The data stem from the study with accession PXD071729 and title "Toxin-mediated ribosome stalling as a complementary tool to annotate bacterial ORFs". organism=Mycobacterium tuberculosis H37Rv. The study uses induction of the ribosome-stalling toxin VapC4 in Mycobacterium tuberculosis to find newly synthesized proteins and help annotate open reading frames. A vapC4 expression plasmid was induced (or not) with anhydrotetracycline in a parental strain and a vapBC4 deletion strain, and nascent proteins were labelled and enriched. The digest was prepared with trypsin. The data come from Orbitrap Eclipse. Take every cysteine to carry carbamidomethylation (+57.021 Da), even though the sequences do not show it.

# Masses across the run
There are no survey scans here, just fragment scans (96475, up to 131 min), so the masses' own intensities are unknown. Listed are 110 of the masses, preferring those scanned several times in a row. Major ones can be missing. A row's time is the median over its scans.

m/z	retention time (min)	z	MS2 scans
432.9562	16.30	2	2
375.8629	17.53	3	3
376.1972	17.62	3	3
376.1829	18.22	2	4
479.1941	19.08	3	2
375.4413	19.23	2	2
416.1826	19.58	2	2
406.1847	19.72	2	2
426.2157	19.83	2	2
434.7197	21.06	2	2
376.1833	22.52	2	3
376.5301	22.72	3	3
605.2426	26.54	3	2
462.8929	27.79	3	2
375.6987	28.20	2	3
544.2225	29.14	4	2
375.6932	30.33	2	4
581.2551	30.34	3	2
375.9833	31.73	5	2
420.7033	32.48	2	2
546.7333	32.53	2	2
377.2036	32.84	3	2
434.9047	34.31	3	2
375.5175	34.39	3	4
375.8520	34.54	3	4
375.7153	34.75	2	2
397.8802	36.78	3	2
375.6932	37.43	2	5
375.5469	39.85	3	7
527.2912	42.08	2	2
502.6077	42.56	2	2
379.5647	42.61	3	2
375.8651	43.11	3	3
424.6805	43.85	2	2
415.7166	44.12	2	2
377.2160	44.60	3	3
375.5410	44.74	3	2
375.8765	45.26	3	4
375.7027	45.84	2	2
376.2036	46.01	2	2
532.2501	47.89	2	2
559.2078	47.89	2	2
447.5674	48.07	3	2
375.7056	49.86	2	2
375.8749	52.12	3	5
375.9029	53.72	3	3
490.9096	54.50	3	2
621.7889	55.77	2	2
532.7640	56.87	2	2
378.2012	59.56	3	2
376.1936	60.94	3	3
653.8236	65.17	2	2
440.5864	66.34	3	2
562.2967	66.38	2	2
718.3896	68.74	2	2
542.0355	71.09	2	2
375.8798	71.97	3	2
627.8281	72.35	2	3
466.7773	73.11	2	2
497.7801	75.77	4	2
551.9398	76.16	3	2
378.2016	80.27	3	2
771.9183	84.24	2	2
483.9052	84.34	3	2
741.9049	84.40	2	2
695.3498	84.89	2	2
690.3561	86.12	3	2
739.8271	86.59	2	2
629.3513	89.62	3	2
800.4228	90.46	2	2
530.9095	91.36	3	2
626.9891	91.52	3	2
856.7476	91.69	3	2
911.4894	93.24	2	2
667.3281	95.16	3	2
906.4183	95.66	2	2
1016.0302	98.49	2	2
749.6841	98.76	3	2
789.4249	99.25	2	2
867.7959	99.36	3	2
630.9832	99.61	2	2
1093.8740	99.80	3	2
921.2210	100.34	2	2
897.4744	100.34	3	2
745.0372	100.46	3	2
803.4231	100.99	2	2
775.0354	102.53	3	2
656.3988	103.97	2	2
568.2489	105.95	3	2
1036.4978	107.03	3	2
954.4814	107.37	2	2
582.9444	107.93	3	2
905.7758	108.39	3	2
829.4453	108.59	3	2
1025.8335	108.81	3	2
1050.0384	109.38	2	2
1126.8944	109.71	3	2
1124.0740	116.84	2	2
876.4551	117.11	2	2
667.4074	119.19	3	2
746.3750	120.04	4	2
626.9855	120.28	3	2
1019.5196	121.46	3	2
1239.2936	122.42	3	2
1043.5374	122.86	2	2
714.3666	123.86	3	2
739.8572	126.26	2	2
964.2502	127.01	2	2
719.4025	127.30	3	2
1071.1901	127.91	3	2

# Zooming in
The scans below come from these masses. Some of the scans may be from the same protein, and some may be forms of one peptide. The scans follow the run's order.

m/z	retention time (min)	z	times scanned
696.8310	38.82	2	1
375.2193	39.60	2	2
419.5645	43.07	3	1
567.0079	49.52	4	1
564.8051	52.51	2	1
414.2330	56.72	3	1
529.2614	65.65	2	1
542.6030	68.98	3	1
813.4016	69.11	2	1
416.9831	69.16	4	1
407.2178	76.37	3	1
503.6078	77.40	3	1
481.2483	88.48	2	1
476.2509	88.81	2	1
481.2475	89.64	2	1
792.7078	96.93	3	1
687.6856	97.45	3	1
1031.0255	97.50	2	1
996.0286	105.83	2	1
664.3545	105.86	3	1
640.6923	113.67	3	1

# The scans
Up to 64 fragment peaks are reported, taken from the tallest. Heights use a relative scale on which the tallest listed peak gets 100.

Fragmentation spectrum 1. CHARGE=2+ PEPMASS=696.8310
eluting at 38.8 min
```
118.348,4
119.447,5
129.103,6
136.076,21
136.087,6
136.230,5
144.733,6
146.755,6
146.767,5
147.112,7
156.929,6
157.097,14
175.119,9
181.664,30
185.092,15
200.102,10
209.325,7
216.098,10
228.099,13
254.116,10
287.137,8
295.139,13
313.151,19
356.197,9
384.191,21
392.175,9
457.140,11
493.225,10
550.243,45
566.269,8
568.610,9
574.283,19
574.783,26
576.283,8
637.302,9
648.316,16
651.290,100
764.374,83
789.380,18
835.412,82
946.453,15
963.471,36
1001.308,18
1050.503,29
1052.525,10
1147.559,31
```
Top hit: ASSPSQAITGTGCR
Probability correct: 0.99
Other possibilities: none close
Source protein: Methyltransferase type 12 domain-containing protein (Rv2954c, I6X5U4)
Explained peaks:
```
118.348,4 ?
119.447,5 ?
129.103,6 ?
136.076,21 ?
136.087,6 ?
136.230,5 ?
144.733,6 ?
146.755,6 ?
146.767,5 ?
147.112,7 ?
156.929,6 ?
157.097,14 internal-SP-CO
175.119,9 y1+
181.664,30 ?
185.092,15 internal-SP
200.102,10 internal-QA
209.325,7 ?
216.098,10 internal-SQ
228.099,13 b3-H2O+
254.116,10 ?
287.137,8 internal-SQA
295.139,13 internal-PSQ-H2O
313.151,19 internal-PSQ
356.197,9 ?
384.191,21 internal-PSQA
392.175,9 y3+
457.140,11 ?
493.225,10 y4+
550.243,45 y5+
566.269,8 ?
568.610,9 ?
574.283,19 y11++
574.783,26 y11++ M+1
576.283,8 ?
637.302,9 ?
648.316,16 ?
651.290,100 y6+
764.374,83 y7+
789.380,18 ?
835.412,82 y8+
946.453,15 y9-NH3+
963.471,36 y9+
1001.308,18 ?
1050.503,29 y10+
1052.525,10 ?
1147.559,31 y11+
```

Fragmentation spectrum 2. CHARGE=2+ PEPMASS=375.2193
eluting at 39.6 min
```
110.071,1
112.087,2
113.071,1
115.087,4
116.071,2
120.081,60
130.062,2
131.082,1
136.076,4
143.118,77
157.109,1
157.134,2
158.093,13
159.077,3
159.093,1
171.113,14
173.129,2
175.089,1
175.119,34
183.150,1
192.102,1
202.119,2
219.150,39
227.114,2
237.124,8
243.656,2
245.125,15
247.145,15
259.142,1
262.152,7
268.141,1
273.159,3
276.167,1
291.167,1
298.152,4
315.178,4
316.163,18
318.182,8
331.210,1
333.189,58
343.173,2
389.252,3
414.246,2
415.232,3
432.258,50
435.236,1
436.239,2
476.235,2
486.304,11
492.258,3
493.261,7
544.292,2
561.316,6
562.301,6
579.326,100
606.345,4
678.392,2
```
Top hit: AVFVASR
Probability correct: 0.99
Other possibilities: none close
Source protein: Methyltransferase type 12 domain-containing protein (Rv2954c, I6X5U4)
Explained peaks:
```
110.071,1 ?
112.087,2 imm(R-NH3)
113.071,1 ?
115.087,4 ?
116.071,2 ?
120.081,60 imm(F)
130.062,2 ?
131.082,1 internal-AS-CO
136.076,4 ?
143.118,77 a2+
157.109,1 y1-H2O+
157.134,2 ?
158.093,13 y1-NH3+
159.077,3 internal-AS
159.093,1 ?
171.113,14 b2+
173.129,2 ?
175.089,1 ?
175.119,34 y1+
183.150,1 ?
192.102,1 ?
202.119,2 ?
219.150,39 internal-VF-CO
227.114,2 ?
237.124,8 ?
243.656,2 ?
245.125,15 y2-NH3+
247.145,15 internal-VF
259.142,1 ?
262.152,7 y2+
268.141,1 ?
273.159,3 ?
276.167,1 ?
291.167,1 ?
298.152,4 ?
315.178,4 y3-H2O+
316.163,18 y3-NH3+
318.182,8 b3+
331.210,1 ?
333.189,58 y3+
343.173,2 ?
389.252,3 ?
414.246,2 y4-H2O+
415.232,3 y4-NH3+
432.258,50 y4+
435.236,1 ?
436.239,2 ?
476.235,2 ?
486.304,11 ?
492.258,3 ?
493.261,7 ?
544.292,2 ?
561.316,6 y5-H2O+
562.301,6 y5-NH3+
579.326,100 y5+
606.345,4 ?
678.392,2 y6+
```

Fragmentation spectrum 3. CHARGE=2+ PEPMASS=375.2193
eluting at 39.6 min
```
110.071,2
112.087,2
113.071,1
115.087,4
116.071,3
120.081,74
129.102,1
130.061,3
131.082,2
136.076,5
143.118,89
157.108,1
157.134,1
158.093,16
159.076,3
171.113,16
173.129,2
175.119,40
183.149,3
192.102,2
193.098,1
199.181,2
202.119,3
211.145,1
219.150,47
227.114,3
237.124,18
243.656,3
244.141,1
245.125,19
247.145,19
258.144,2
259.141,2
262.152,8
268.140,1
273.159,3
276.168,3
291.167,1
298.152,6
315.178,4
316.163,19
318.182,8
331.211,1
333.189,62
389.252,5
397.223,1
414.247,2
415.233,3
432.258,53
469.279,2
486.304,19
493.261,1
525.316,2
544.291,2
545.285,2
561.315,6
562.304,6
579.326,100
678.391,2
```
Same precursor as scan 2 and at about the same time. Shared peaks include scan 2's b2+, b3+, y1+, y2+, y3+, y4+, y5+ and y6+.
Top hit: AVFVASR
Probability correct: 0.99
Other possibilities: none close
Source protein: Methyltransferase type 12 domain-containing protein (Rv2954c, I6X5U4)
Explained peaks:
```
110.071,2 ?
112.087,2 imm(R-NH3)
113.071,1 ?
115.087,4 ?
116.071,3 ?
120.081,74 imm(F)
129.102,1 ?
130.061,3 ?
131.082,2 internal-AS-CO
136.076,5 ?
143.118,89 a2+
157.108,1 y1-H2O+
157.134,1 ?
158.093,16 y1-NH3+
159.076,3 internal-AS
171.113,16 b2+
173.129,2 ?
175.119,40 y1+
183.149,3 ?
192.102,2 ?
193.098,1 ?
199.181,2 ?
202.119,3 ?
211.145,1 ?
219.150,47 internal-VF-CO
227.114,3 ?
237.124,18 ?
243.656,3 ?
244.141,1 y2-H2O+
245.125,19 y2-NH3+
247.145,19 internal-VF
258.144,2 internal-VAS
259.141,2 ?
262.152,8 y2+
268.140,1 ?
273.159,3 ?
276.168,3 ?
291.167,1 ?
298.152,6 ?
315.178,4 y3-H2O+
316.163,19 y3-NH3+
318.182,8 b3+
331.211,1 ?
333.189,62 y3+
389.252,5 ?
397.223,1 ?
414.247,2 y4-H2O+
415.233,3 y4-NH3+
432.258,53 y4+
469.279,2 ?
486.304,19 ?
493.261,1 ?
525.316,2 ?
544.291,2 ?
545.285,2 ?
561.315,6 y5-H2O+
562.304,6 y5-NH3+
579.326,100 y5+
678.391,2 y6+
```

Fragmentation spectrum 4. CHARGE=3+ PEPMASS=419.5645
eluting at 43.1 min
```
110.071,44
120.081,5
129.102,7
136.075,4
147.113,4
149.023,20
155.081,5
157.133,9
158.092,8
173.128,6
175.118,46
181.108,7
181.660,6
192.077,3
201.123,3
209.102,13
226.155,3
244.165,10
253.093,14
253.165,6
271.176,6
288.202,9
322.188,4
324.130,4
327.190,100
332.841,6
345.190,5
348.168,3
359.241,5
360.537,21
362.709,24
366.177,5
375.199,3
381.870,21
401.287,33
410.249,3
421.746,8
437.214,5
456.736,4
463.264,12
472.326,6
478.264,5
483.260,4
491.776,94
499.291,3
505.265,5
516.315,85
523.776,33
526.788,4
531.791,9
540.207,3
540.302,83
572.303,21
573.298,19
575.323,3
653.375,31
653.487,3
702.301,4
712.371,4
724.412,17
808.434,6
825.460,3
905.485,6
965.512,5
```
Top hit: LPGM[+15.9949]LRPTAER
Probability correct: 0.99
Other possibilities: none close
Source protein: Methyltransferase type 12 domain-containing protein (Rv2954c, I6X5U4)
Explained peaks:
```
110.071,44 ?
120.081,5 ?
129.102,7 ?
136.075,4 ?
147.113,4 ?
149.023,20 ?
155.081,5 ?
157.133,9 ?
158.092,8 y1-NH3+
173.128,6 ?
175.118,46 y1+
181.108,7 ?
181.660,6 ?
192.077,3 ?
201.123,3 ?
209.102,13 ?
226.155,3 ?
244.165,10 ?
253.093,14 ?
253.165,6 ?
271.176,6 ?
288.202,9 ?
322.188,4 ?
324.130,4 ?
327.190,100 ?
332.841,6 ?
345.190,5 ?
348.168,3 ?
359.241,5 ?
360.537,21 ?
362.709,24 ?
366.177,5 ?
375.199,3 y3+
381.870,21 y10+++
401.287,33 ?
410.249,3 ?
421.746,8 y7++
437.214,5 ?
456.736,4 ?
463.264,12 ?
472.326,6 ?
478.264,5 ?
483.260,4 ?
491.776,94 y9-CH4SO++
499.291,3 ?
505.265,5 ?
516.315,85 ?
523.776,33 y9++
526.788,4 ?
531.791,9 ?
540.207,3 ?
540.302,83 y10-CH4SO++
572.303,21 y10++
573.298,19 y5+
575.323,3 ?
653.375,31 ?
653.487,3 ?
702.301,4 ?
712.371,4 y6-NH3+
724.412,17 ?
808.434,6 ?
825.460,3 y7-NH3+
905.485,6 ?
965.512,5 ?
```
Another precursor seems to contribute: LAHDLLR, 2+, precursor 419.25. Ions: 288.202: y2+, 322.188: b3+, 401.287: y3+, 437.214: b4+, 516.315: y4+, 653.375: y5+, 724.412: y6+

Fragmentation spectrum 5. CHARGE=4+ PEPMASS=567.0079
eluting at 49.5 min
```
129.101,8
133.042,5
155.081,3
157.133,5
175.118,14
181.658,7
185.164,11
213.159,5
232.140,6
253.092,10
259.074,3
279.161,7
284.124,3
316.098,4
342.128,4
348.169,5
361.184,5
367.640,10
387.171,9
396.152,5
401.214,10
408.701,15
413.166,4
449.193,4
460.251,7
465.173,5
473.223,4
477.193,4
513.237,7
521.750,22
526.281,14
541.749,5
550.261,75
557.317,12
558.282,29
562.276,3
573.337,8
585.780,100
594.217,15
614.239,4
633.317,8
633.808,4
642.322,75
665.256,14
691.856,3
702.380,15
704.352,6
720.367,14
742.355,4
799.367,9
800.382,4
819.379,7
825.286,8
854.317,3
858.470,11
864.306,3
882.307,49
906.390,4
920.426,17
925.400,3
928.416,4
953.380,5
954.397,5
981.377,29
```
Top hit: DHPDEACGVLAGPEGSDRPER picked at isotope +1
Probability correct: 0.90
Other possibilities: none close
Source protein: CysO-cysteine peptidase (mec, P9WHS1)
Explained peaks:
```
129.101,8 ?
133.042,5 imm(C(cam))
155.081,3 internal-GP
157.133,5 ?
175.118,14 y1+
181.658,7 ?
185.164,11 internal-VL-CO
213.159,5 internal-VL
232.140,6 ?
253.092,10 b2+
259.074,3 ?
279.161,7 y4++
284.124,3 internal-GPE
316.098,4 ?
342.128,4 internal-PDE
348.169,5 y9+++
361.184,5 ?
367.640,10 ?
387.171,9 ?
396.152,5 ?
401.214,10 y3+
408.701,15 y7++
413.166,4 internal-PDEA
449.193,4 ?
460.251,7 ?
465.173,5 b4+
473.223,4 y8++
477.193,4 ?
513.237,7 y9-NH3++
521.750,22 y9++
526.281,14 ?
541.749,5 y10-NH3++
550.261,75 y10++
557.317,12 y4+
558.282,29 ?
562.276,3 ?
573.337,8 ?
585.780,100 y11++
594.217,15 b5+
614.239,4 ?
633.317,8 y12-H2O++
633.808,4 y12-NH3++
642.322,75 y12++
665.256,14 b6+
691.856,3 y13++
702.380,15 ?
704.352,6 ?
720.367,14 y14++
742.355,4 y6-NH3+
799.367,9 y7-NH3+
800.382,4 y15++
819.379,7 ?
825.286,8 b7+
854.317,3 a8+
858.470,11 ?
864.306,3 ?
882.307,49 b8+
906.390,4 ?
920.426,17 ?
925.400,3 ?
928.416,4 y8-NH3+
953.380,5 a9+
954.397,5 ?
981.377,29 b9+
```
Another precursor seems to contribute: QM[+15.9949]GVELVEGR, 2+, precursor 567.28. Ions: 232.140: y2+, 361.184: y3+, 460.251: y4+, 573.337: y5+, 702.380: y6+, 858.470: y8+

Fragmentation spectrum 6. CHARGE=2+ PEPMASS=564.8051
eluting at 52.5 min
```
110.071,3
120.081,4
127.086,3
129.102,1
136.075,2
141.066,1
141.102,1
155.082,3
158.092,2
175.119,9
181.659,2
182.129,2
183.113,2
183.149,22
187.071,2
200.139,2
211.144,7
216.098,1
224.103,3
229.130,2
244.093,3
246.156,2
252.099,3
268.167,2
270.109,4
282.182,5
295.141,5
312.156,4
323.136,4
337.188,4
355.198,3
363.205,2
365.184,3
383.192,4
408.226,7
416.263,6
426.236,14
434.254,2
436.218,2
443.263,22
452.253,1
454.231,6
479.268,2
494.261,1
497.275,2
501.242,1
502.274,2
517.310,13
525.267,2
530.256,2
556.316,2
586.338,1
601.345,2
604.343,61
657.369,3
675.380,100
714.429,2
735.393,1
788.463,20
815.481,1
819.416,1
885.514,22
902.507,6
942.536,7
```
Top hit: AN[+0.9840]GPIASTGLAR
Probability correct: 0.98
Other possibilities: none close
Source protein: Methyltransferase type 12 domain-containing protein (Rv2954c, I6X5U4)
Explained peaks:
```
110.071,3 ?
120.081,4 ?
127.086,3 internal-GP-CO
129.102,1 ?
136.075,2 ?
141.066,1 ?
141.102,1 ?
155.082,3 internal-GP
158.092,2 y1-NH3+
175.119,9 y1+
181.659,2 ?
182.129,2 ?
183.113,2 ?
183.149,22 internal-PI-CO
187.071,2 b2+
200.139,2 ?
211.144,7 internal-PI
216.098,1 a3+
224.103,3 ?
229.130,2 y2-NH3+
244.093,3 b3+
246.156,2 y2+
252.099,3 ?
268.167,2 internal-GPI
270.109,4 internal-N[+0.9840]GP
282.182,5 internal-PIA
295.141,5 ?
312.156,4 ?
323.136,4 b4-H2O+
337.188,4 ?
355.198,3 ?
363.205,2 ?
365.184,3 ?
383.192,4 internal-N[+0.9840]GPI
408.226,7 ?
416.263,6 y4+
426.236,14 a5+
434.254,2 y9-H2O++
436.218,2 b5-H2O+
443.263,22 y9++
452.253,1 ?
454.231,6 b5+
479.268,2 ?
494.261,1 ?
497.275,2 a6+
501.242,1 ?
502.274,2 ?
517.310,13 y5+
525.267,2 b6+
530.256,2 ?
556.316,2 ?
586.338,1 y6-H2O+
601.345,2 ?
604.343,61 y6+
657.369,3 y7-H2O+
675.380,100 y7+
714.429,2 ?
735.393,1 ?
788.463,20 y8+
815.481,1 ?
819.416,1 ?
885.514,22 y9+
902.507,6 ?
942.536,7 y10+
```

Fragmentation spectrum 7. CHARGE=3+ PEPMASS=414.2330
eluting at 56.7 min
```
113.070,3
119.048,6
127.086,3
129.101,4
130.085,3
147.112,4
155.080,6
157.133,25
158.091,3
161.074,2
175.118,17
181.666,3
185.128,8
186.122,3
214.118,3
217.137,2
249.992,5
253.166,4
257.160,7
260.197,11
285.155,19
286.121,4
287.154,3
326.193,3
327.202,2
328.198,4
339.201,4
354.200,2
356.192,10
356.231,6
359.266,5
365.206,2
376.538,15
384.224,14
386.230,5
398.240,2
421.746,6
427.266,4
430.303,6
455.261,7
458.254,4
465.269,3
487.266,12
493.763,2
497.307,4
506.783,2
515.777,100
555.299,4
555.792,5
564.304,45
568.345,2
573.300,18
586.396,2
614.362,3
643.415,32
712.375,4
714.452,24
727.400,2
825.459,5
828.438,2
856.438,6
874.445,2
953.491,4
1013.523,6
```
Compared with scan 4, this peptide measures about 15.99 Da lighter. Recurring here: that scan's y1+, y5+ and y7++. Moved by the same mass, divided by the ion's charge: scan 4's y9++ to 515.777, y10++ to 564.304, y10+++ to 376.538.
Top hit: LPGMLRPTAER
Probability correct: 0.99
Other possibilities: none close
Source protein: Methyltransferase type 12 domain-containing protein (Rv2954c, I6X5U4)
Explained peaks:
```
113.070,3 ?
119.048,6 ?
127.086,3 internal-PG-CO
129.101,4 ?
130.085,3 ?
147.112,4 ?
155.080,6 internal-PG
157.133,25 ?
158.091,3 y1-NH3+
161.074,2 ?
175.118,17 y1+
181.666,3 ?
185.128,8 ?
186.122,3 ?
214.118,3 ?
217.137,2 ?
249.992,5 ?
253.166,4 ?
257.160,7 ?
260.197,11 ?
285.155,19 ?
286.121,4 internal-PGM
287.154,3 y5++
326.193,3 ?
327.202,2 ?
328.198,4 ?
339.201,4 ?
354.200,2 ?
356.192,10 ?
356.231,6 ?
359.266,5 ?
365.206,2 y6++
376.538,15 y10+++
384.224,14 ?
386.230,5 ?
398.240,2 ?
421.746,6 y7++
427.266,4 ?
430.303,6 ?
455.261,7 ?
458.254,4 internal-GMLR
465.269,3 ?
487.266,12 y8++
493.763,2 ?
497.307,4 ?
506.783,2 ?
515.777,100 y9++
555.299,4 ?
555.792,5 y10-NH3++
564.304,45 y10++
568.345,2 ?
573.300,18 y5+
586.396,2 ?
614.362,3 ?
643.415,32 ?
712.375,4 y6-NH3+
714.452,24 ?
727.400,2 ?
825.459,5 y7-NH3+
828.438,2 ?
856.438,6 ?
874.445,2 ?
953.491,4 ?
1013.523,6 y9-NH3+
```
Another precursor seems to contribute: LAGGVAVIK, 2+, precursor 414.27. Ions: 147.112: y1+, 185.128: b2+, 260.197: y2+, 359.266: y3+, 398.240: b5+, 430.303: y4+, 568.345: b7+, 586.396: y6+, 643.415: y7+, 714.452: y8+

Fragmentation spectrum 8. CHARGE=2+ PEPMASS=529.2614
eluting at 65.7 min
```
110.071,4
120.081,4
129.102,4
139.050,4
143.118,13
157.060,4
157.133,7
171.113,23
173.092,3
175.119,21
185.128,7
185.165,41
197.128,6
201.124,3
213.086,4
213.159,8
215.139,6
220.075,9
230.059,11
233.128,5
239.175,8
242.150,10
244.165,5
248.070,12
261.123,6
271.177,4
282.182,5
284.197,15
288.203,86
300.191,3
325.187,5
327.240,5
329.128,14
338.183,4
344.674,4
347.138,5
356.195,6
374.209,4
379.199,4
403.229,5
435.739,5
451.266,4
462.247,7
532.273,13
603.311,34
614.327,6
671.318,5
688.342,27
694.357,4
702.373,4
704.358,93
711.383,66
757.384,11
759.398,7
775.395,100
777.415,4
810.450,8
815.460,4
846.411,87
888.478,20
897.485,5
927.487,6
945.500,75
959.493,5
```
Top hit: CSVPYLYR
Probability correct: 0.99
Other possibilities: none close
Source protein: Protein NrdI (nrdI, P9WIZ3)
Explained peaks:
```
110.071,4 ?
120.081,4 ?
129.102,4 ?
139.050,4 ?
143.118,13 ?
157.060,4 ?
157.133,7 ?
171.113,23 ?
173.092,3 ?
175.119,21 y1+
185.128,7 ?
185.165,41 ?
197.128,6 ?
201.124,3 ?
213.086,4 ?
213.159,8 ?
215.139,6 ?
220.075,9 a2+
230.059,11 b2-H2O+
233.128,5 ?
239.175,8 ?
242.150,10 ?
244.165,5 ?
248.070,12 b2+
261.123,6 ?
271.177,4 ?
282.182,5 ?
284.197,15 ?
288.203,86 ?
300.191,3 ?
325.187,5 ?
327.240,5 ?
329.128,14 b3-H2O+
338.183,4 y2+
344.674,4 ?
347.138,5 b3+
356.195,6 y5++
374.209,4 ?
379.199,4 ?
403.229,5 ?
435.739,5 ?
451.266,4 y3+
462.247,7 ?
532.273,13 ?
603.311,34 ?
614.327,6 y4+
671.318,5 ?
688.342,27 ?
694.357,4 y5-NH3+
702.373,4 ?
704.358,93 ?
711.383,66 y5+
757.384,11 ?
759.398,7 ?
775.395,100 ?
777.415,4 ?
810.450,8 y6+
815.460,4 ?
846.411,87 ?
888.478,20 ?
897.485,5 y7+
927.487,6 ?
945.500,75 ?
959.493,5 ?
```
Another precursor seems to contribute: IGLATAEDIR, 2+, precursor 529.80. Ions: 171.113: b2+, 284.197: b3+, 288.203: y2+, 403.229: y3+, 532.273: y4+, 603.311: y5+, 704.358: y6+, 775.395: y7+, 888.478: y8+, 945.500: y9+

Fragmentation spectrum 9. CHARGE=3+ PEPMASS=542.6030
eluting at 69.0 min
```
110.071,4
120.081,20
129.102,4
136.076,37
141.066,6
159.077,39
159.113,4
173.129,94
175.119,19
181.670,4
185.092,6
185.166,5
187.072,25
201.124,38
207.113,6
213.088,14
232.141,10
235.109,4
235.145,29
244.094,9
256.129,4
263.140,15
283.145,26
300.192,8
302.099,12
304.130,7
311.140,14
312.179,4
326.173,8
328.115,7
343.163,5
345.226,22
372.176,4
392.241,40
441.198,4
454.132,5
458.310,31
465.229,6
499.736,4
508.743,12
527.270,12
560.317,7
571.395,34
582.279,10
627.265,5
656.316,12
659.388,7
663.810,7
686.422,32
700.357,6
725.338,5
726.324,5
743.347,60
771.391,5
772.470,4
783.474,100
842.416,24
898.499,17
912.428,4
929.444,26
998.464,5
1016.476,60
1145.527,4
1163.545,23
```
Top hit: SLVYFSSVSENTHR
Probability correct: 0.99
Other possibilities: none close
Source protein: Protein NrdI (nrdI, P9WIZ3)
Explained peaks:
```
110.071,4 imm(H)
120.081,20 imm(F)
129.102,4 ?
136.076,37 imm(Y)
141.066,6 ?
159.077,39 ?
159.113,4 ?
173.129,94 a2+
175.119,19 y1+
181.670,4 ?
185.092,6 ?
185.166,5 ?
187.072,25 ?
201.124,38 b2+
207.113,6 y3++
213.088,14 ?
232.141,10 ?
235.109,4 internal-FS
235.145,29 internal-VY-CO
244.094,9 internal-EN
256.129,4 ?
263.140,15 internal-VY
283.145,26 internal-YF-CO
300.192,8 b3+
302.099,12 ?
304.130,7 ?
311.140,14 internal-YF
312.179,4 y2+
326.173,8 ?
328.115,7 ?
343.163,5 ?
345.226,22 ?
372.176,4 y6++
392.241,40 ?
441.198,4 ?
454.132,5 ?
458.310,31 ?
465.229,6 y8++
499.736,4 y9-H2O++
508.743,12 y9++
527.270,12 y4+
560.317,7 ?
571.395,34 ?
582.279,10 y10++
627.265,5 ?
656.316,12 y5+
659.388,7 ?
663.810,7 y11++
686.422,32 ?
700.357,6 ?
725.338,5 y6-H2O+
726.324,5 y6-NH3+
743.347,60 y6+
771.391,5 ?
772.470,4 ?
783.474,100 ?
842.416,24 y7+
898.499,17 ?
912.428,4 y8-NH3+
929.444,26 y8+
998.464,5 y9-H2O+
1016.476,60 y9+
1145.527,4 y10-H2O+
1163.545,23 y10+
```

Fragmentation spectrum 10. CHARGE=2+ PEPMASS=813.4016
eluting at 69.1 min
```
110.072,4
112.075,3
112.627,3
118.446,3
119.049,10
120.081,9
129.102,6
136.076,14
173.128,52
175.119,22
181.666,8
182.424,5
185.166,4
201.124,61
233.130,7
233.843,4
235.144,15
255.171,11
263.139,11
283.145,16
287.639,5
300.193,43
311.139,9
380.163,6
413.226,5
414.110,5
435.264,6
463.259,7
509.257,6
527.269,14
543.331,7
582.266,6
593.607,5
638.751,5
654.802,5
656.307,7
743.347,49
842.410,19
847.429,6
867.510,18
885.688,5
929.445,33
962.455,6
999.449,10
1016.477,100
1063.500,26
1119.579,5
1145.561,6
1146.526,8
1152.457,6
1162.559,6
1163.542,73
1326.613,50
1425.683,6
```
Same neutral mass as scan 9, in a different charge state and at about the same time. Recurring here: scan 9's y4+, y5+, y6+, y7+, y8+, y9+, y10+ and y10++.
Top hit: SLVYFSSVSENTHR
Probability correct: 0.99
Other possibilities: none close
Source protein: Protein NrdI (nrdI, P9WIZ3)
Explained peaks:
```
110.072,4 imm(H)
112.075,3 ?
112.627,3 ?
118.446,3 ?
119.049,10 ?
120.081,9 imm(F)
129.102,6 ?
136.076,14 imm(Y)
173.128,52 a2+
175.119,22 y1+
181.666,8 ?
182.424,5 ?
185.166,4 ?
201.124,61 b2+
233.130,7 ?
233.843,4 ?
235.144,15 internal-VY-CO
255.171,11 ?
263.139,11 internal-VY
283.145,16 internal-YF-CO
287.639,5 ?
300.193,43 b3+
311.139,9 internal-YF
380.163,6 ?
413.226,5 y3+
414.110,5 ?
435.264,6 a4+
463.259,7 b4+
509.257,6 y4-H2O+
527.269,14 y4+
543.331,7 ?
582.266,6 y10++
593.607,5 ?
638.751,5 ?
654.802,5 y11-H2O++
656.307,7 y5+
743.347,49 y6+
842.410,19 y7+
847.429,6 ?
867.510,18 ?
885.688,5 ?
929.445,33 y8+
962.455,6 ?
999.449,10 y9-NH3+
1016.477,100 y9+
1063.500,26 ?
1119.579,5 ?
1145.561,6 ?
1146.526,8 y10-NH3+
1152.457,6 ?
1162.559,6 ?
1163.542,73 y10+
1326.613,50 y11+
1425.683,6 y12+
```

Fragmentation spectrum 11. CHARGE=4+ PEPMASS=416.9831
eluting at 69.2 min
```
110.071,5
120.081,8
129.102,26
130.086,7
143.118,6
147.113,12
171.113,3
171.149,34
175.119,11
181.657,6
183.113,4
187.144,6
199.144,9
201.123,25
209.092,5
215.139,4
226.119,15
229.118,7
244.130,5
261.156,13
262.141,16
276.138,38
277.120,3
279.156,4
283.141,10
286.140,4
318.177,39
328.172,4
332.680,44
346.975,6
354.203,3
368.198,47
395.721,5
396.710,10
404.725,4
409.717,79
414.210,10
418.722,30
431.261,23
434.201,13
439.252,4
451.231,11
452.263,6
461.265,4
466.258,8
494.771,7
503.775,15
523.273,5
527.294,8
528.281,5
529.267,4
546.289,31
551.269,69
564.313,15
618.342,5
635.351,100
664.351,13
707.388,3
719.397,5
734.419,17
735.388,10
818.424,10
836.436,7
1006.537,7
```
Top hit: RQEHLATLGLDLGNK
Probability correct: 0.99
Other possibilities: none close
Source protein: Methyltransferase type 12 domain-containing protein (Rv2954c, I6X5U4)
Explained peaks:
```
110.071,5 imm(H)
120.081,8 ?
129.102,26 y1-H2O+
130.086,7 y1-NH3+
143.118,6 internal-LG-CO
147.113,12 y1+
171.113,3 internal-LG
171.149,34 ?
175.119,11 ?
181.657,6 ?
183.113,4 ?
187.144,6 internal-TL-CO
199.144,9 ?
201.123,25 internal-LD-CO
209.092,5 ?
215.139,4 internal-TL
226.119,15 ?
229.118,7 internal-LD
244.130,5 y2-NH3+
261.156,13 y2+
262.141,16 ?
276.138,38 b4++
277.120,3 ?
279.156,4 ?
283.141,10 ?
286.140,4 internal-GLD
318.177,39 y3+
328.172,4 ?
332.680,44 b5++
346.975,6 ?
354.203,3 ?
368.198,47 b6++
395.721,5 ?
396.710,10 ?
404.725,4 ?
409.717,79 b7-H2O++
414.210,10 b3+
418.722,30 b7++
431.261,23 y4+
434.201,13 ?
439.252,4 ?
451.231,11 ?
452.263,6 ?
461.265,4 ?
466.258,8 b8-H2O++
494.771,7 b9-H2O++
503.775,15 b9++
523.273,5 a4+
527.294,8 ?
528.281,5 y5-H2O+
529.267,4 y5-NH3+
546.289,31 y5+
551.269,69 b4+
564.313,15 ?
618.342,5 ?
635.351,100 ?
664.351,13 b5+
707.388,3 ?
719.397,5 ?
734.419,17 ?
735.388,10 b6+
818.424,10 b7-H2O+
836.436,7 b7+
1006.537,7 b9+
```
Another precursor seems to contribute: VVALFER, 2+, precursor 417.25. Ions: 175.119: y1+, 199.144: b2+, 451.231: y3+, 564.313: y4+, 635.351: y5+, 734.419: y6+

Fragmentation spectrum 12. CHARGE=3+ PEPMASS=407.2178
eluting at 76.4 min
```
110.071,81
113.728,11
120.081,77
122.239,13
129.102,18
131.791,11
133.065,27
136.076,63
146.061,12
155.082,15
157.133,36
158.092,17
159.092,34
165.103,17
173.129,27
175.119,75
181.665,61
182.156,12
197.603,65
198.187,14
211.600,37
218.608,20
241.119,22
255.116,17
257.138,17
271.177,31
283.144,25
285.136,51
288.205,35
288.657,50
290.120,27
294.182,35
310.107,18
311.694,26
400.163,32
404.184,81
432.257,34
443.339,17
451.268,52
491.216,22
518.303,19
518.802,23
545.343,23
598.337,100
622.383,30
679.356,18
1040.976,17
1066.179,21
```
Top hit: HFHSIFYLR
Probability correct: 0.99
Other possibilities: none close
Source protein: Methyltransferase type 12 domain-containing protein (Rv2954c, I6X5U4)
Explained peaks:
```
110.071,81 imm(H)
113.728,11 ?
120.081,77 imm(F)
122.239,13 ?
129.102,18 ?
131.791,11 ?
133.065,27 ?
136.076,63 imm(Y)
146.061,12 ?
155.082,15 ?
157.133,36 ?
158.092,17 y1-NH3+
159.092,34 ?
165.103,17 ?
173.129,27 ?
175.119,75 y1+
181.665,61 ?
182.156,12 ?
197.603,65 ?
198.187,14 ?
211.600,37 b3++
218.608,20 ?
241.119,22 ?
255.116,17 b4++
257.138,17 a2+
271.177,31 y2-NH3+
283.144,25 ?
285.136,51 b2+
288.205,35 y2+
288.657,50 ?
290.120,27 ?
294.182,35 ?
310.107,18 ?
311.694,26 ?
400.163,32 ?
404.184,81 b3-H2O+
432.257,34 ?
443.339,17 ?
451.268,52 y3+
491.216,22 b4-H2O+
518.303,19 ?
518.802,23 ?
545.343,23 ?
598.337,100 y4+
622.383,30 ?
679.356,18 ?
1040.976,17 ?
1066.179,21 ?
```

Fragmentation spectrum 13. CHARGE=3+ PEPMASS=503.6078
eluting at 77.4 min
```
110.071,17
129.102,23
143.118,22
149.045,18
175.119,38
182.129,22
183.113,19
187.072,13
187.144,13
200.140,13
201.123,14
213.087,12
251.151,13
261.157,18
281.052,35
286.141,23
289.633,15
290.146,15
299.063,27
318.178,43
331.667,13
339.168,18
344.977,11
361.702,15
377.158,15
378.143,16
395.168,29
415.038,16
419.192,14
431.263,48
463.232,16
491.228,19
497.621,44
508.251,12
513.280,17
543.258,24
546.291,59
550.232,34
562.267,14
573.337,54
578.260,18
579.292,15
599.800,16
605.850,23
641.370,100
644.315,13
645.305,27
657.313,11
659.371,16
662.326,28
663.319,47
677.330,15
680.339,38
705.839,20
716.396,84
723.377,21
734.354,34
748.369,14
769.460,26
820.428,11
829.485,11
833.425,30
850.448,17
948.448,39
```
Relative to scan 11, the neutral mass is about 156.10 Da lighter. Recurring here: that scan's y2+, y3+, y4+ and y5+. Shifted by that mass, divided by the ion's charge: scan 11's b4+ to 395.168 (b3+ here), b5+ to 508.251 (b4+ here), b6+ to 579.292 (b5+ here), b6++ to 290.146 (b5++ here), b7+ to 680.339 (b6+ here).
Top hit: QEHLATLGLDLGNK
Probability correct: 0.99
Other possibilities: none close
Source protein: Methyltransferase type 12 domain-containing protein (Rv2954c, I6X5U4)
Explained peaks:
```
110.071,17 imm(H)
129.102,23 y1-H2O+
143.118,22 ?
149.045,18 ?
175.119,38 ?
182.129,22 ?
183.113,19 ?
187.072,13 ?
187.144,13 ?
200.140,13 ?
201.123,14 ?
213.087,12 ?
251.151,13 internal-HL
261.157,18 y2+
281.052,35 ?
286.141,23 internal-GLD
289.633,15 ?
290.146,15 b5++
299.063,27 ?
318.178,43 y3+
331.667,13 b6-H2O++
339.168,18 ?
344.977,11 ?
361.702,15 ?
377.158,15 b3-H2O+
378.143,16 b3-NH3+
395.168,29 b3+
415.038,16 ?
419.192,14 ?
431.263,48 y4+
463.232,16 ?
491.228,19 b4-NH3+
497.621,44 ?
508.251,12 b4+
513.280,17 ?
543.258,24 ?
546.291,59 y5+
550.232,34 ?
562.267,14 b5-NH3+
573.337,54 ?
578.260,18 ?
579.292,15 b5+
599.800,16 ?
605.850,23 ?
641.370,100 y6-H2O+
644.315,13 ?
645.305,27 ?
657.313,11 ?
659.371,16 y6+
662.326,28 b6-H2O+
663.319,47 b6-NH3+
677.330,15 ?
680.339,38 b6+
705.839,20 ?
716.396,84 y7+
723.377,21 ?
734.354,34 ?
748.369,14 ?
769.460,26 ?
820.428,11 ?
829.485,11 y8+
833.425,30 b8-NH3+
850.448,17 b8+
948.448,39 ?
```
Another precursor seems to contribute: VPDIHDVALMEDR, 3+, precursor 503.92. Ions: 175.119: y1+, 419.192: y3+, 550.232: y4+, 677.330: b6+, 734.354: y6+, 948.448: y8+

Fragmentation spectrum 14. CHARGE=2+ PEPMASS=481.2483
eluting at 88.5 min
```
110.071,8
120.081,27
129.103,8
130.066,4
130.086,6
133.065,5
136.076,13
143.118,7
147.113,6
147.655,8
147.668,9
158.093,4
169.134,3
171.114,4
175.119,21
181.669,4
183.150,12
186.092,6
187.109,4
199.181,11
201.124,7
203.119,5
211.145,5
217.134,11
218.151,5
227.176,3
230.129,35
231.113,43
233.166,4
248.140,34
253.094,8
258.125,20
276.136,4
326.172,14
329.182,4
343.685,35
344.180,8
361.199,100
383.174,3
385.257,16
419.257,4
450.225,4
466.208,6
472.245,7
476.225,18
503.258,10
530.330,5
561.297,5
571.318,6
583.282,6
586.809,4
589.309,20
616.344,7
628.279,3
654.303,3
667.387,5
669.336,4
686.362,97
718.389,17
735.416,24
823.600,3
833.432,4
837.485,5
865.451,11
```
Top hit: QFPLDWR
Probability correct: 0.99
Other possibilities: none close
Source protein: Methyltransferase type 12 domain-containing protein (Rv2954c, I6X5U4)
Explained peaks:
```
110.071,8 ?
120.081,27 imm(F)
129.103,8 ?
130.066,4 ?
130.086,6 ?
133.065,5 ?
136.076,13 ?
143.118,7 ?
147.113,6 ?
147.655,8 ?
147.668,9 ?
158.093,4 y1-NH3+
169.134,3 ?
171.114,4 ?
175.119,21 y1+
181.669,4 ?
183.150,12 internal-PL-CO
186.092,6 ?
187.109,4 ?
199.181,11 ?
201.124,7 ?
203.119,5 ?
211.145,5 internal-PL
217.134,11 ?
218.151,5 ?
227.176,3 ?
230.129,35 ?
231.113,43 ?
233.166,4 ?
248.140,34 a2+
253.094,8 ?
258.125,20 b2-H2O+
276.136,4 b2+
326.172,14 internal-PLD
329.182,4 ?
343.685,35 y5++
344.180,8 ?
361.199,100 y2+
383.174,3 ?
385.257,16 ?
419.257,4 ?
450.225,4 ?
466.208,6 ?
472.245,7 precursor-H2O++
476.225,18 y3+
503.258,10 ?
530.330,5 ?
561.297,5 ?
571.318,6 ?
583.282,6 ?
586.809,4 ?
589.309,20 y4+
616.344,7 ?
628.279,3 ?
654.303,3 ?
667.387,5 ?
669.336,4 y5-NH3+
686.362,97 y5+
718.389,17 ?
735.416,24 ?
823.600,3 ?
833.432,4 y6+
837.485,5 ?
865.451,11 ?
```

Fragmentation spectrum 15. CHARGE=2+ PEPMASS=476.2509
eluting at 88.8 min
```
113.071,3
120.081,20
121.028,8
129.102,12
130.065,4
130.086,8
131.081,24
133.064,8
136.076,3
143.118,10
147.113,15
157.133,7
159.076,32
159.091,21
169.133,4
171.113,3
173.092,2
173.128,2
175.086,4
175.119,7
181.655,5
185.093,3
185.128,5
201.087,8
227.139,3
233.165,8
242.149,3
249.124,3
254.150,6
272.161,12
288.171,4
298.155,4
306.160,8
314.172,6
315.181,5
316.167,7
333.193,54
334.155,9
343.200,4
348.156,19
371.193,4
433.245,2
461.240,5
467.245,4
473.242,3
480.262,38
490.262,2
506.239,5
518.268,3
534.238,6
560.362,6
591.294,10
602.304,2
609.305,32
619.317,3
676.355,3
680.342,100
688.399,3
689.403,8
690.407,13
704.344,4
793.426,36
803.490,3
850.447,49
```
Top hit: TGLAEFWK
Probability correct: 0.99
Other possibilities: none close
Source protein: Protein NrdI (nrdI, P9WIZ3)
Explained peaks:
```
113.071,3 ?
120.081,20 imm(F)
121.028,8 ?
129.102,12 y1-H2O+
130.065,4 ?
130.086,8 y1-NH3+
131.081,24 a2+
133.064,8 ?
136.076,3 ?
143.118,10 internal-GL-CO
147.113,15 y1+
157.133,7 internal-LA-CO
159.076,32 b2+
159.091,21 imm(W)
169.133,4 ?
171.113,3 internal-GL
173.092,2 internal-AE-CO
173.128,2 ?
175.086,4 ?
175.119,7 ?
181.655,5 ?
185.093,3 ?
185.128,5 internal-LA
201.087,8 internal-AE
227.139,3 ?
233.165,8 ?
242.149,3 internal-GLA
249.124,3 ?
254.150,6 b3-H2O+
272.161,12 b3+
288.171,4 ?
298.155,4 ?
306.160,8 internal-FW-CO
314.172,6 internal-LAE
315.181,5 y2-H2O+
316.167,7 y2-NH3+
333.193,54 y2+
334.155,9 internal-FW
343.200,4 b4+
348.156,19 internal-AEF
371.193,4 internal-GLAE
433.245,2 ?
461.240,5 internal-LAEF
467.245,4 precursor-H2O++
473.242,3 ?
480.262,38 y3+
490.262,2 ?
506.239,5 ?
518.268,3 ?
534.238,6 internal-AEFW
560.362,6 ?
591.294,10 y4-H2O+
602.304,2 ?
609.305,32 y4+
619.317,3 ?
676.355,3 ?
680.342,100 y5+
688.399,3 ?
689.403,8 ?
690.407,13 ?
704.344,4 ?
793.426,36 y6+
803.490,3 ?
850.447,49 y7+
```

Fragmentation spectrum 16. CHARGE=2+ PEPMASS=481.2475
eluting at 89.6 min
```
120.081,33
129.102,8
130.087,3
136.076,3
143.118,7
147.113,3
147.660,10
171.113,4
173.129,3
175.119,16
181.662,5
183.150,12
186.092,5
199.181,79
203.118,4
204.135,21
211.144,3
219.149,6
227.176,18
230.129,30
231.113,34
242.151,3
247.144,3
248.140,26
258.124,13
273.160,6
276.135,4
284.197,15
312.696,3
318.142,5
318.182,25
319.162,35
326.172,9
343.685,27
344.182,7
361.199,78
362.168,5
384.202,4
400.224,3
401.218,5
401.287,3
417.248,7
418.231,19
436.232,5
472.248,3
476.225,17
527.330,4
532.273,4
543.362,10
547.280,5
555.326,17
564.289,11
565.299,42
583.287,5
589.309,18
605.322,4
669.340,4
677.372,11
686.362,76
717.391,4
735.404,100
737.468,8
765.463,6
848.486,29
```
The same precursor as scan 14. Shared peaks include scan 14's b2+, y1+, y2+, y3+, y4+, y5+ and y5++.
Top hit: QFPLDWR
Probability correct: 0.99
Other possibilities: none close
Source protein: Methyltransferase type 12 domain-containing protein (Rv2954c, I6X5U4)
Explained peaks:
```
120.081,33 imm(F)
129.102,8 ?
130.087,3 ?
136.076,3 ?
143.118,7 ?
147.113,3 ?
147.660,10 ?
171.113,4 ?
173.129,3 ?
175.119,16 y1+
181.662,5 ?
183.150,12 ?
186.092,5 ?
199.181,79 ?
203.118,4 ?
204.135,21 ?
211.144,3 ?
219.149,6 ?
227.176,18 ?
230.129,30 ?
231.113,34 ?
242.151,3 ?
247.144,3 ?
248.140,26 a2+
258.124,13 b2-H2O+
273.160,6 ?
276.135,4 b2+
284.197,15 ?
312.696,3 ?
318.142,5 ?
318.182,25 ?
319.162,35 ?
326.172,9 internal-PLD
343.685,27 y5++
344.182,7 ?
361.199,78 y2+
362.168,5 ?
384.202,4 ?
400.224,3 ?
401.218,5 ?
401.287,3 ?
417.248,7 ?
418.231,19 ?
436.232,5 ?
472.248,3 precursor-H2O++
476.225,17 y3+
527.330,4 ?
532.273,4 ?
543.362,10 ?
547.280,5 ?
555.326,17 ?
564.289,11 ?
565.299,42 ?
583.287,5 b5-H2O+
589.309,18 y4+
605.322,4 ?
669.340,4 y5-NH3+
677.372,11 ?
686.362,76 y5+
717.391,4 ?
735.404,100 ?
737.468,8 ?
765.463,6 ?
848.486,29 ?
```
Another precursor seems to contribute: ILGIFVDGK, 2+, precursor 481.29. Ions: 147.113: y1+, 204.135: y2+, 227.176: b2+, 284.197: b3+, 319.162: y3+, 418.231: y4+, 565.299: y5+, 735.404: y7+, 848.486: y8+

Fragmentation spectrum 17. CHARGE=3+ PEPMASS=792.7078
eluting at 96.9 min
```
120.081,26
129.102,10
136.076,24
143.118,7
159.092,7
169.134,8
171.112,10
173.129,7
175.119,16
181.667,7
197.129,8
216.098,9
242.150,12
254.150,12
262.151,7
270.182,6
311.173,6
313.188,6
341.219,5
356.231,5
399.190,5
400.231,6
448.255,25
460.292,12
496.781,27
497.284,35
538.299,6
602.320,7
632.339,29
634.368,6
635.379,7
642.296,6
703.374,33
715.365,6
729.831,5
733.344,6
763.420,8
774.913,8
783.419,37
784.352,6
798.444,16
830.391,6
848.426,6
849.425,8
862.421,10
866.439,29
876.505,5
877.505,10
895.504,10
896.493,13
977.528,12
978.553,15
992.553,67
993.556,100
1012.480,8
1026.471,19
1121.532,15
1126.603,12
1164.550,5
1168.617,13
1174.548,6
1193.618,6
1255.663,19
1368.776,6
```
Top hit: GVIAAGNTNFGAEFCYAGDVVSR picked at isotope +1
Probability correct: 0.85
Other possibilities: none close
Source protein: Protein NrdI (nrdI, P9WIZ3)
Explained peaks:
```
120.081,26 imm(F)
129.102,10 a2+
136.076,24 imm(Y)
143.118,7 ?
159.092,7 ?
169.134,8 ?
171.112,10 ?
173.129,7 ?
175.119,16 y1+
181.667,7 ?
197.129,8 ?
216.098,9 ?
242.150,12 ?
254.150,12 ?
262.151,7 y2+
270.182,6 b3+
311.173,6 ?
313.188,6 internal-IAAG
341.219,5 b4+
356.231,5 ?
399.190,5 ?
400.231,6 ?
448.255,25 ?
460.292,12 y4+
496.781,27 ?
497.284,35 ?
538.299,6 ?
602.320,7 ?
632.339,29 y6+
634.368,6 ?
635.379,7 ?
642.296,6 ?
703.374,33 y7+
715.365,6 ?
729.831,5 ?
733.344,6 ?
763.420,8 ?
774.913,8 ?
783.419,37 ?
784.352,6 ?
798.444,16 ?
830.391,6 ?
848.426,6 y8-H2O+
849.425,8 y8-H2O+ M+1
862.421,10 ?
866.439,29 y8+
876.505,5 ?
877.505,10 ?
895.504,10 ?
896.493,13 ?
977.528,12 ?
978.553,15 ?
992.553,67 ?
993.556,100 ?
1012.480,8 ?
1026.471,19 y9+
1121.532,15 ?
1126.603,12 ?
1164.550,5 ?
1168.617,13 ?
1174.548,6 ?
1193.618,6 ?
1255.663,19 ?
1368.776,6 ?
```

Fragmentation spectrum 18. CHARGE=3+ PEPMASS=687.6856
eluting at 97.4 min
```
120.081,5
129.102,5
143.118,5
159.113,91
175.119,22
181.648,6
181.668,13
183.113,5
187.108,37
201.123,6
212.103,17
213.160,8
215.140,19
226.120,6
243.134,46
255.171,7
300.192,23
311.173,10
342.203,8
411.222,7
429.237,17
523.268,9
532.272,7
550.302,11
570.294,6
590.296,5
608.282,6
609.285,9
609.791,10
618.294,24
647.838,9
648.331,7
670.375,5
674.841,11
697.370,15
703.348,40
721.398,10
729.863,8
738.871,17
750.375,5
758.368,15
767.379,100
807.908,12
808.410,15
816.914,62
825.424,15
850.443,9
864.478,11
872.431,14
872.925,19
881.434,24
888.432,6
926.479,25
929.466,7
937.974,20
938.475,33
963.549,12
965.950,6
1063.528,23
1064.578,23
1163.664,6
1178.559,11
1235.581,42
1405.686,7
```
Top hit: SVLEVGAGIGDHTQFFLDR
Probability correct: 0.99
Other possibilities: none close
Source protein: Methyltransferase type 12 domain-containing protein (Rv2954c, I6X5U4)
Explained peaks:
```
120.081,5 imm(F)
129.102,5 ?
143.118,5 ?
159.113,91 a2+
175.119,22 y1+
181.648,6 ?
181.668,13 ?
183.113,5 ?
187.108,37 b2+
201.123,6 ?
212.103,17 ?
213.160,8 internal-VL
215.140,19 internal-LE-CO
226.120,6 ?
243.134,46 internal-LE
255.171,7 ?
300.192,23 b3+
311.173,10 ?
342.203,8 internal-VLE
411.222,7 b4-H2O+
429.237,17 b4+
523.268,9 y8-H2O++
532.272,7 y8++
550.302,11 y4+
570.294,6 ?
590.296,5 ?
608.282,6 ?
609.285,9 y10-H2O++
609.791,10 y10-H2O++ M+1
618.294,24 y10++
647.838,9 ?
648.331,7 ?
670.375,5 ?
674.841,11 y11++
697.370,15 y5+
703.348,40 y12++
721.398,10 ?
729.863,8 y13-H2O++
738.871,17 y13++
750.375,5 ?
758.368,15 y14-H2O++
767.379,100 y14++
807.908,12 y15-H2O++
808.410,15 y6-NH3+
816.914,62 y15++
825.424,15 y6+
850.443,9 ?
864.478,11 ?
872.431,14 y16-H2O++
872.925,19 y16-NH3++
881.434,24 y16++
888.432,6 ?
926.479,25 y7+
929.466,7 y17-NH3++
937.974,20 y17++
938.475,33 y17++ M+1
963.549,12 ?
965.950,6 ?
1063.528,23 y8+
1064.578,23 ?
1163.664,6 ?
1178.559,11 y9+
1235.581,42 y10+
1405.686,7 y12+
```

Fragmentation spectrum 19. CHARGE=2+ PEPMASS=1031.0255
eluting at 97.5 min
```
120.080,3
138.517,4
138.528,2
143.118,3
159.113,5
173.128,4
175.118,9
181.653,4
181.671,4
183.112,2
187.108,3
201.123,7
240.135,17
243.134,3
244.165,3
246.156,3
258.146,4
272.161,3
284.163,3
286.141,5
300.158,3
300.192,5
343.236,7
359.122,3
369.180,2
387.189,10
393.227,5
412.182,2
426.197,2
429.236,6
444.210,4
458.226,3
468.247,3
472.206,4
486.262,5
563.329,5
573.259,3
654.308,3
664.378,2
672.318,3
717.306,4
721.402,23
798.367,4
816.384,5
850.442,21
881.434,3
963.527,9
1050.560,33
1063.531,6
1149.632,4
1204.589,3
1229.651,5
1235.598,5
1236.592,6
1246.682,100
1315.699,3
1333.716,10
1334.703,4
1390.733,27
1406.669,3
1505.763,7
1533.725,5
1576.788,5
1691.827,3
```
Same neutral mass as scan 18, in a different charge state and at about the same time. Shared peaks include that scan's b2+, b3+, b4+, y1+, y8+, y10+ and y16++.
Top hit: SVLEVGAGIGDHTQFFLDR
Probability correct: 0.90
Other possibilities: none close
Source protein: Methyltransferase type 12 domain-containing protein (Rv2954c, I6X5U4)
Explained peaks:
```
120.080,3 imm(F)
138.517,4 ?
138.528,2 ?
143.118,3 ?
159.113,5 a2+
173.128,4 ?
175.118,9 y1+
181.653,4 ?
181.671,4 ?
183.112,2 ?
187.108,3 b2+
201.123,7 ?
240.135,17 ?
243.134,3 ?
244.165,3 ?
246.156,3 ?
258.146,4 ?
272.161,3 ?
284.163,3 ?
286.141,5 ?
300.158,3 ?
300.192,5 b3+
343.236,7 ?
359.122,3 ?
369.180,2 ?
387.189,10 ?
393.227,5 ?
412.182,2 ?
426.197,2 ?
429.236,6 b4+
444.210,4 ?
458.226,3 ?
468.247,3 ?
472.206,4 ?
486.262,5 ?
563.329,5 ?
573.259,3 ?
654.308,3 ?
664.378,2 ?
672.318,3 ?
717.306,4 ?
721.402,23 ?
798.367,4 ?
816.384,5 ?
850.442,21 ?
881.434,3 y16++
963.527,9 ?
1050.560,33 ?
1063.531,6 y8+
1149.632,4 ?
1204.589,3 ?
1229.651,5 ?
1235.598,5 y10+
1236.592,6 y10+ M+1
1246.682,100 ?
1315.699,3 ?
1333.716,10 ?
1334.703,4 ?
1390.733,27 ?
1406.669,3 ?
1505.763,7 ?
1533.725,5 y14+
1576.788,5 ?
1691.827,3 ?
```
Another precursor seems to contribute: VTGLDADGSPVSIEGTGLFAR, 2+, precursor 1031.53. Ions: 201.123: b2+, 246.156: y2+, 258.146: b3+, 393.227: y3+, 563.329: y5+, 664.378: y6+, 672.318: b7+, 721.402: y7+, 850.442: y8+, 963.527: y9+, 1050.560: y10+, 1149.632: y11+, 1246.682: y12+, 1333.716: y13+, 1390.733: y14+, 1505.763: y15+, 1691.827: y17+

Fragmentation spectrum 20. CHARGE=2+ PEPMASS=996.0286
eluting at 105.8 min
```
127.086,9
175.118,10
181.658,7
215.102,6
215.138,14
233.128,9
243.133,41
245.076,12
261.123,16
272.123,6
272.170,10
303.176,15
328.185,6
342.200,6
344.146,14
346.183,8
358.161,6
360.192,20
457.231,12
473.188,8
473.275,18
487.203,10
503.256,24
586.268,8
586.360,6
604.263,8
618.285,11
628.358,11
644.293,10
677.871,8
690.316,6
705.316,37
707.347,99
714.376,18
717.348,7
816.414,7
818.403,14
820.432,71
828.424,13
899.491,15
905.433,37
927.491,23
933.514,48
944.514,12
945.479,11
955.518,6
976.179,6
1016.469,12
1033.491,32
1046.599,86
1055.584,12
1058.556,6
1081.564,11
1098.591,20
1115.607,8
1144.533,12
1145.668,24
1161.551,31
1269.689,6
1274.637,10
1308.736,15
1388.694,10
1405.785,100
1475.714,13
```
Top hit: IEVDEPYVLILPTYGGGR
Probability correct: 0.99
Other possibilities: none close
Source protein: Protein NrdI (nrdI, P9WIZ3)
Explained peaks:
```
127.086,9 ?
175.118,10 y1+
181.658,7 ?
215.102,6 internal-VD
215.138,14 a2+
233.128,9 internal-PY-CO
243.133,41 b2+
245.076,12 internal-DE
261.123,16 internal-PY
272.123,6 ?
272.170,10 ?
303.176,15 ?
328.185,6 ?
342.200,6 b3+
344.146,14 internal-EVD
346.183,8 y4+
358.161,6 ?
360.192,20 internal-PYV
457.231,12 b4+
473.188,8 internal-EVDE
473.275,18 internal-PYVL
487.203,10 ?
503.256,24 ?
586.268,8 b5+
586.360,6 internal-PYVLI
604.263,8 ?
618.285,11 ?
628.358,11 ?
644.293,10 ?
677.871,8 ?
690.316,6 y7-NH3+
705.316,37 ?
707.347,99 y7+
714.376,18 ?
717.348,7 ?
816.414,7 y15-H2O++
818.403,14 ?
820.432,71 y8+
828.424,13 ?
899.491,15 ?
905.433,37 ?
927.491,23 ?
933.514,48 y9+
944.514,12 ?
945.479,11 ?
955.518,6 ?
976.179,6 ?
1016.469,12 ?
1033.491,32 ?
1046.599,86 y10+
1055.584,12 ?
1058.556,6 b9+
1081.564,11 ?
1098.591,20 ?
1115.607,8 ?
1144.533,12 ?
1145.668,24 y11+
1161.551,31 ?
1269.689,6 ?
1274.637,10 ?
1308.736,15 y12+
1388.694,10 ?
1405.785,100 y13+
1475.714,13 ?
```

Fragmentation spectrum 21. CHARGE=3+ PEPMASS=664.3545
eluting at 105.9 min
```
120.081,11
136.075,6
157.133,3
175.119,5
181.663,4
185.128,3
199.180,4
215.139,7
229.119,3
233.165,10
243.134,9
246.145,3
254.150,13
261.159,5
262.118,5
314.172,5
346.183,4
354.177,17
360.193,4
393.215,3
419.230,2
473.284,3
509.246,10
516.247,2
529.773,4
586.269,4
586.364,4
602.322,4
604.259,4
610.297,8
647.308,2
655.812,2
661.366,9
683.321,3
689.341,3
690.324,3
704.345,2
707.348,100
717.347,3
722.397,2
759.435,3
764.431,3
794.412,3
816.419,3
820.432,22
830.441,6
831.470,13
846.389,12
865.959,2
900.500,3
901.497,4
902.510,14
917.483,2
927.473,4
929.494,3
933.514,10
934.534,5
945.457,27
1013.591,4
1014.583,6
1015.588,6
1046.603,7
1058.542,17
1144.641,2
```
Same neutral mass as scan 20, in a different charge state and at about the same time. Recurring here: that scan's b5+, b9+, y1+, y4+, y7+, y8+, y9+ and y10+.
Top hit: IEVDEPYVLILPTYGGGR
Probability correct: 0.99
Other possibilities: none close
Source protein: Protein NrdI (nrdI, P9WIZ3)
Explained peaks:
```
120.081,11 ?
136.075,6 imm(Y)
157.133,3 ?
175.119,5 y1+
181.663,4 ?
185.128,3 ?
199.180,4 ?
215.139,7 a2+
229.119,3 internal-EV
233.165,10 ?
243.134,9 b2+
246.145,3 ?
254.150,13 ?
261.159,5 ?
262.118,5 ?
314.172,5 ?
346.183,4 y4+
354.177,17 y7++
360.193,4 internal-PYV
393.215,3 ?
419.230,2 ?
473.284,3 ?
509.246,10 y5+
516.247,2 ?
529.773,4 ?
586.269,4 b5+
586.364,4 internal-PYVLI
602.322,4 ?
604.259,4 ?
610.297,8 y6+
647.308,2 ?
655.812,2 ?
661.366,9 ?
683.321,3 b6+
689.341,3 y7-H2O+
690.324,3 y7-NH3+
704.345,2 ?
707.348,100 y7+
717.347,3 ?
722.397,2 ?
759.435,3 ?
764.431,3 ?
794.412,3 ?
816.419,3 y15-H2O++
820.432,22 y8+
830.441,6 ?
831.470,13 ?
846.389,12 b7+
865.959,2 y16-H2O++
900.500,3 ?
901.497,4 ?
902.510,14 ?
917.483,2 ?
927.473,4 ?
929.494,3 ?
933.514,10 y9+
934.534,5 ?
945.457,27 b8+
1013.591,4 ?
1014.583,6 ?
1015.588,6 ?
1046.603,7 y10+
1058.542,17 b9+
1144.641,2 ?
```

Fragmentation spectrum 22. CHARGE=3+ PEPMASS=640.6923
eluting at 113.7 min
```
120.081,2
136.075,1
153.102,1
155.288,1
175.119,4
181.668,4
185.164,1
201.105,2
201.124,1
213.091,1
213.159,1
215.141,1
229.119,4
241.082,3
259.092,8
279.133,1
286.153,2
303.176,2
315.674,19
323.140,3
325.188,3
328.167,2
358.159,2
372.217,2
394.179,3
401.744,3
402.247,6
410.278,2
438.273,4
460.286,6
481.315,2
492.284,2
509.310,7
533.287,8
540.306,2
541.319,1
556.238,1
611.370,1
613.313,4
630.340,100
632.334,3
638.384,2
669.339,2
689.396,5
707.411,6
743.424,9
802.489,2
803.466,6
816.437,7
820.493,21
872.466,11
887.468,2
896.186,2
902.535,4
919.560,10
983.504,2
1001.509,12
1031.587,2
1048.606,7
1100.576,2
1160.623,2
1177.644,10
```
Top hit: APLNLPTLVEELPMVQR
Probability correct: 0.99
Other possibilities: none close
Source protein: Methyltransferase type 12 domain-containing protein (Rv2954c, I6X5U4)
Explained peaks:
```
120.081,2 ?
136.075,1 ?
153.102,1 ?
155.288,1 ?
175.119,4 y1+
181.668,4 ?
185.164,1 internal-LV-CO
201.105,2 ?
201.124,1 internal-VE-CO
213.091,1 ?
213.159,1 internal-LV
215.141,1 internal-TL
229.119,4 internal-VE
241.082,3 internal-EE-H2O
259.092,8 internal-EE
279.133,1 ?
286.153,2 y2-NH3+
303.176,2 y2+
315.674,19 y5++
323.140,3 ?
325.188,3 internal-PLN
328.167,2 internal-PMV
358.159,2 internal-VEE
372.217,2 y6++
394.179,3 ?
401.744,3 ?
402.247,6 y3+
410.278,2 ?
438.273,4 internal-PLNL
460.286,6 ?
481.315,2 a5+
492.284,2 b5-NH3+
509.310,7 b5+
533.287,8 y4+
540.306,2 internal-PTLVE
541.319,1 ?
556.238,1 ?
611.370,1 ?
613.313,4 y5-NH3+
630.340,100 y5+
632.334,3 ?
638.384,2 ?
669.339,2 ?
689.396,5 b7-H2O+
707.411,6 b7+
743.424,9 y6+
802.489,2 b8-H2O+
803.466,6 b8-NH3+
816.437,7 ?
820.493,21 b8+
872.466,11 y7+
887.468,2 ?
896.186,2 ?
902.535,4 b9-NH3+
919.560,10 b9+
983.504,2 y8-H2O+
1001.509,12 y8+
1031.587,2 b10-NH3+
1048.606,7 b10+
1100.576,2 y9+
1160.623,2 b11-NH3+
1177.644,10 b11+
```

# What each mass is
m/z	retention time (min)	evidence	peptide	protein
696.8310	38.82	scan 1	ASSPSQAITGTGCR	Methyltransferase type 12 domain-containing protein (I6X5U4)
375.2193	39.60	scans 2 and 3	AVFVASR	Methyltransferase type 12 domain-containing protein (I6X5U4)
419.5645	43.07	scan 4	LPGM[+15.9949]LRPTAER	Methyltransferase type 12 domain-containing protein (I6X5U4)
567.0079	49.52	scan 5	DHPDEACGVLAGPEGSDRPER picked at isotope +1	mec
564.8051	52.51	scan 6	AN[+0.9840]GPIASTGLAR	Methyltransferase type 12 domain-containing protein (I6X5U4)
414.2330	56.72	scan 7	LPGMLRPTAER	Methyltransferase type 12 domain-containing protein (I6X5U4)
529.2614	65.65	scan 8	CSVPYLYR	nrdI
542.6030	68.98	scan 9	SLVYFSSVSENTHR	nrdI
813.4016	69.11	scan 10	SLVYFSSVSENTHR	nrdI
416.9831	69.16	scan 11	RQEHLATLGLDLGNK	Methyltransferase type 12 domain-containing protein (I6X5U4)
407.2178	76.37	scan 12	HFHSIFYLR	Methyltransferase type 12 domain-containing protein (I6X5U4)
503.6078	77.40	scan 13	QEHLATLGLDLGNK	Methyltransferase type 12 domain-containing protein (I6X5U4)
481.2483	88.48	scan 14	QFPLDWR	Methyltransferase type 12 domain-containing protein (I6X5U4)
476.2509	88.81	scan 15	TGLAEFWK	nrdI
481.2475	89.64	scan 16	QFPLDWR	Methyltransferase type 12 domain-containing protein (I6X5U4)
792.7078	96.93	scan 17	GVIAAGNTNFGAEFCYAGDVVSR picked at isotope +1	nrdI
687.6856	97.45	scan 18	SVLEVGAGIGDHTQFFLDR	Methyltransferase type 12 domain-containing protein (I6X5U4)
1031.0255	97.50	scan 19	SVLEVGAGIGDHTQFFLDR	Methyltransferase type 12 domain-containing protein (I6X5U4)
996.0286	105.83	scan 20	IEVDEPYVLILPTYGGGR	nrdI
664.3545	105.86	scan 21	IEVDEPYVLILPTYGGGR	nrdI
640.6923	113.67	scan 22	APLNLPTLVEELPMVQR	Methyltransferase type 12 domain-containing protein (I6X5U4)

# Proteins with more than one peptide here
- Scans 1, 2, 3, 4, 6, 7, 11, 12, 13, 14, 16, 18, 19 and 22: 10 peptides of Methyltransferase type 12 domain-containing protein (Rv2954c, I6X5U4). These scans cover residues 3-22, 27-60, 156-169 and 197-239 of its 241 residues.
- Scans 8, 9, 10, 15, 17, 20 and 21: 5 peptides of Protein NrdI (nrdI, P9WIZ3). These scans cover residues 7-20, 38-55, 85-107, 109-116 and 131-138 of its 150 residues.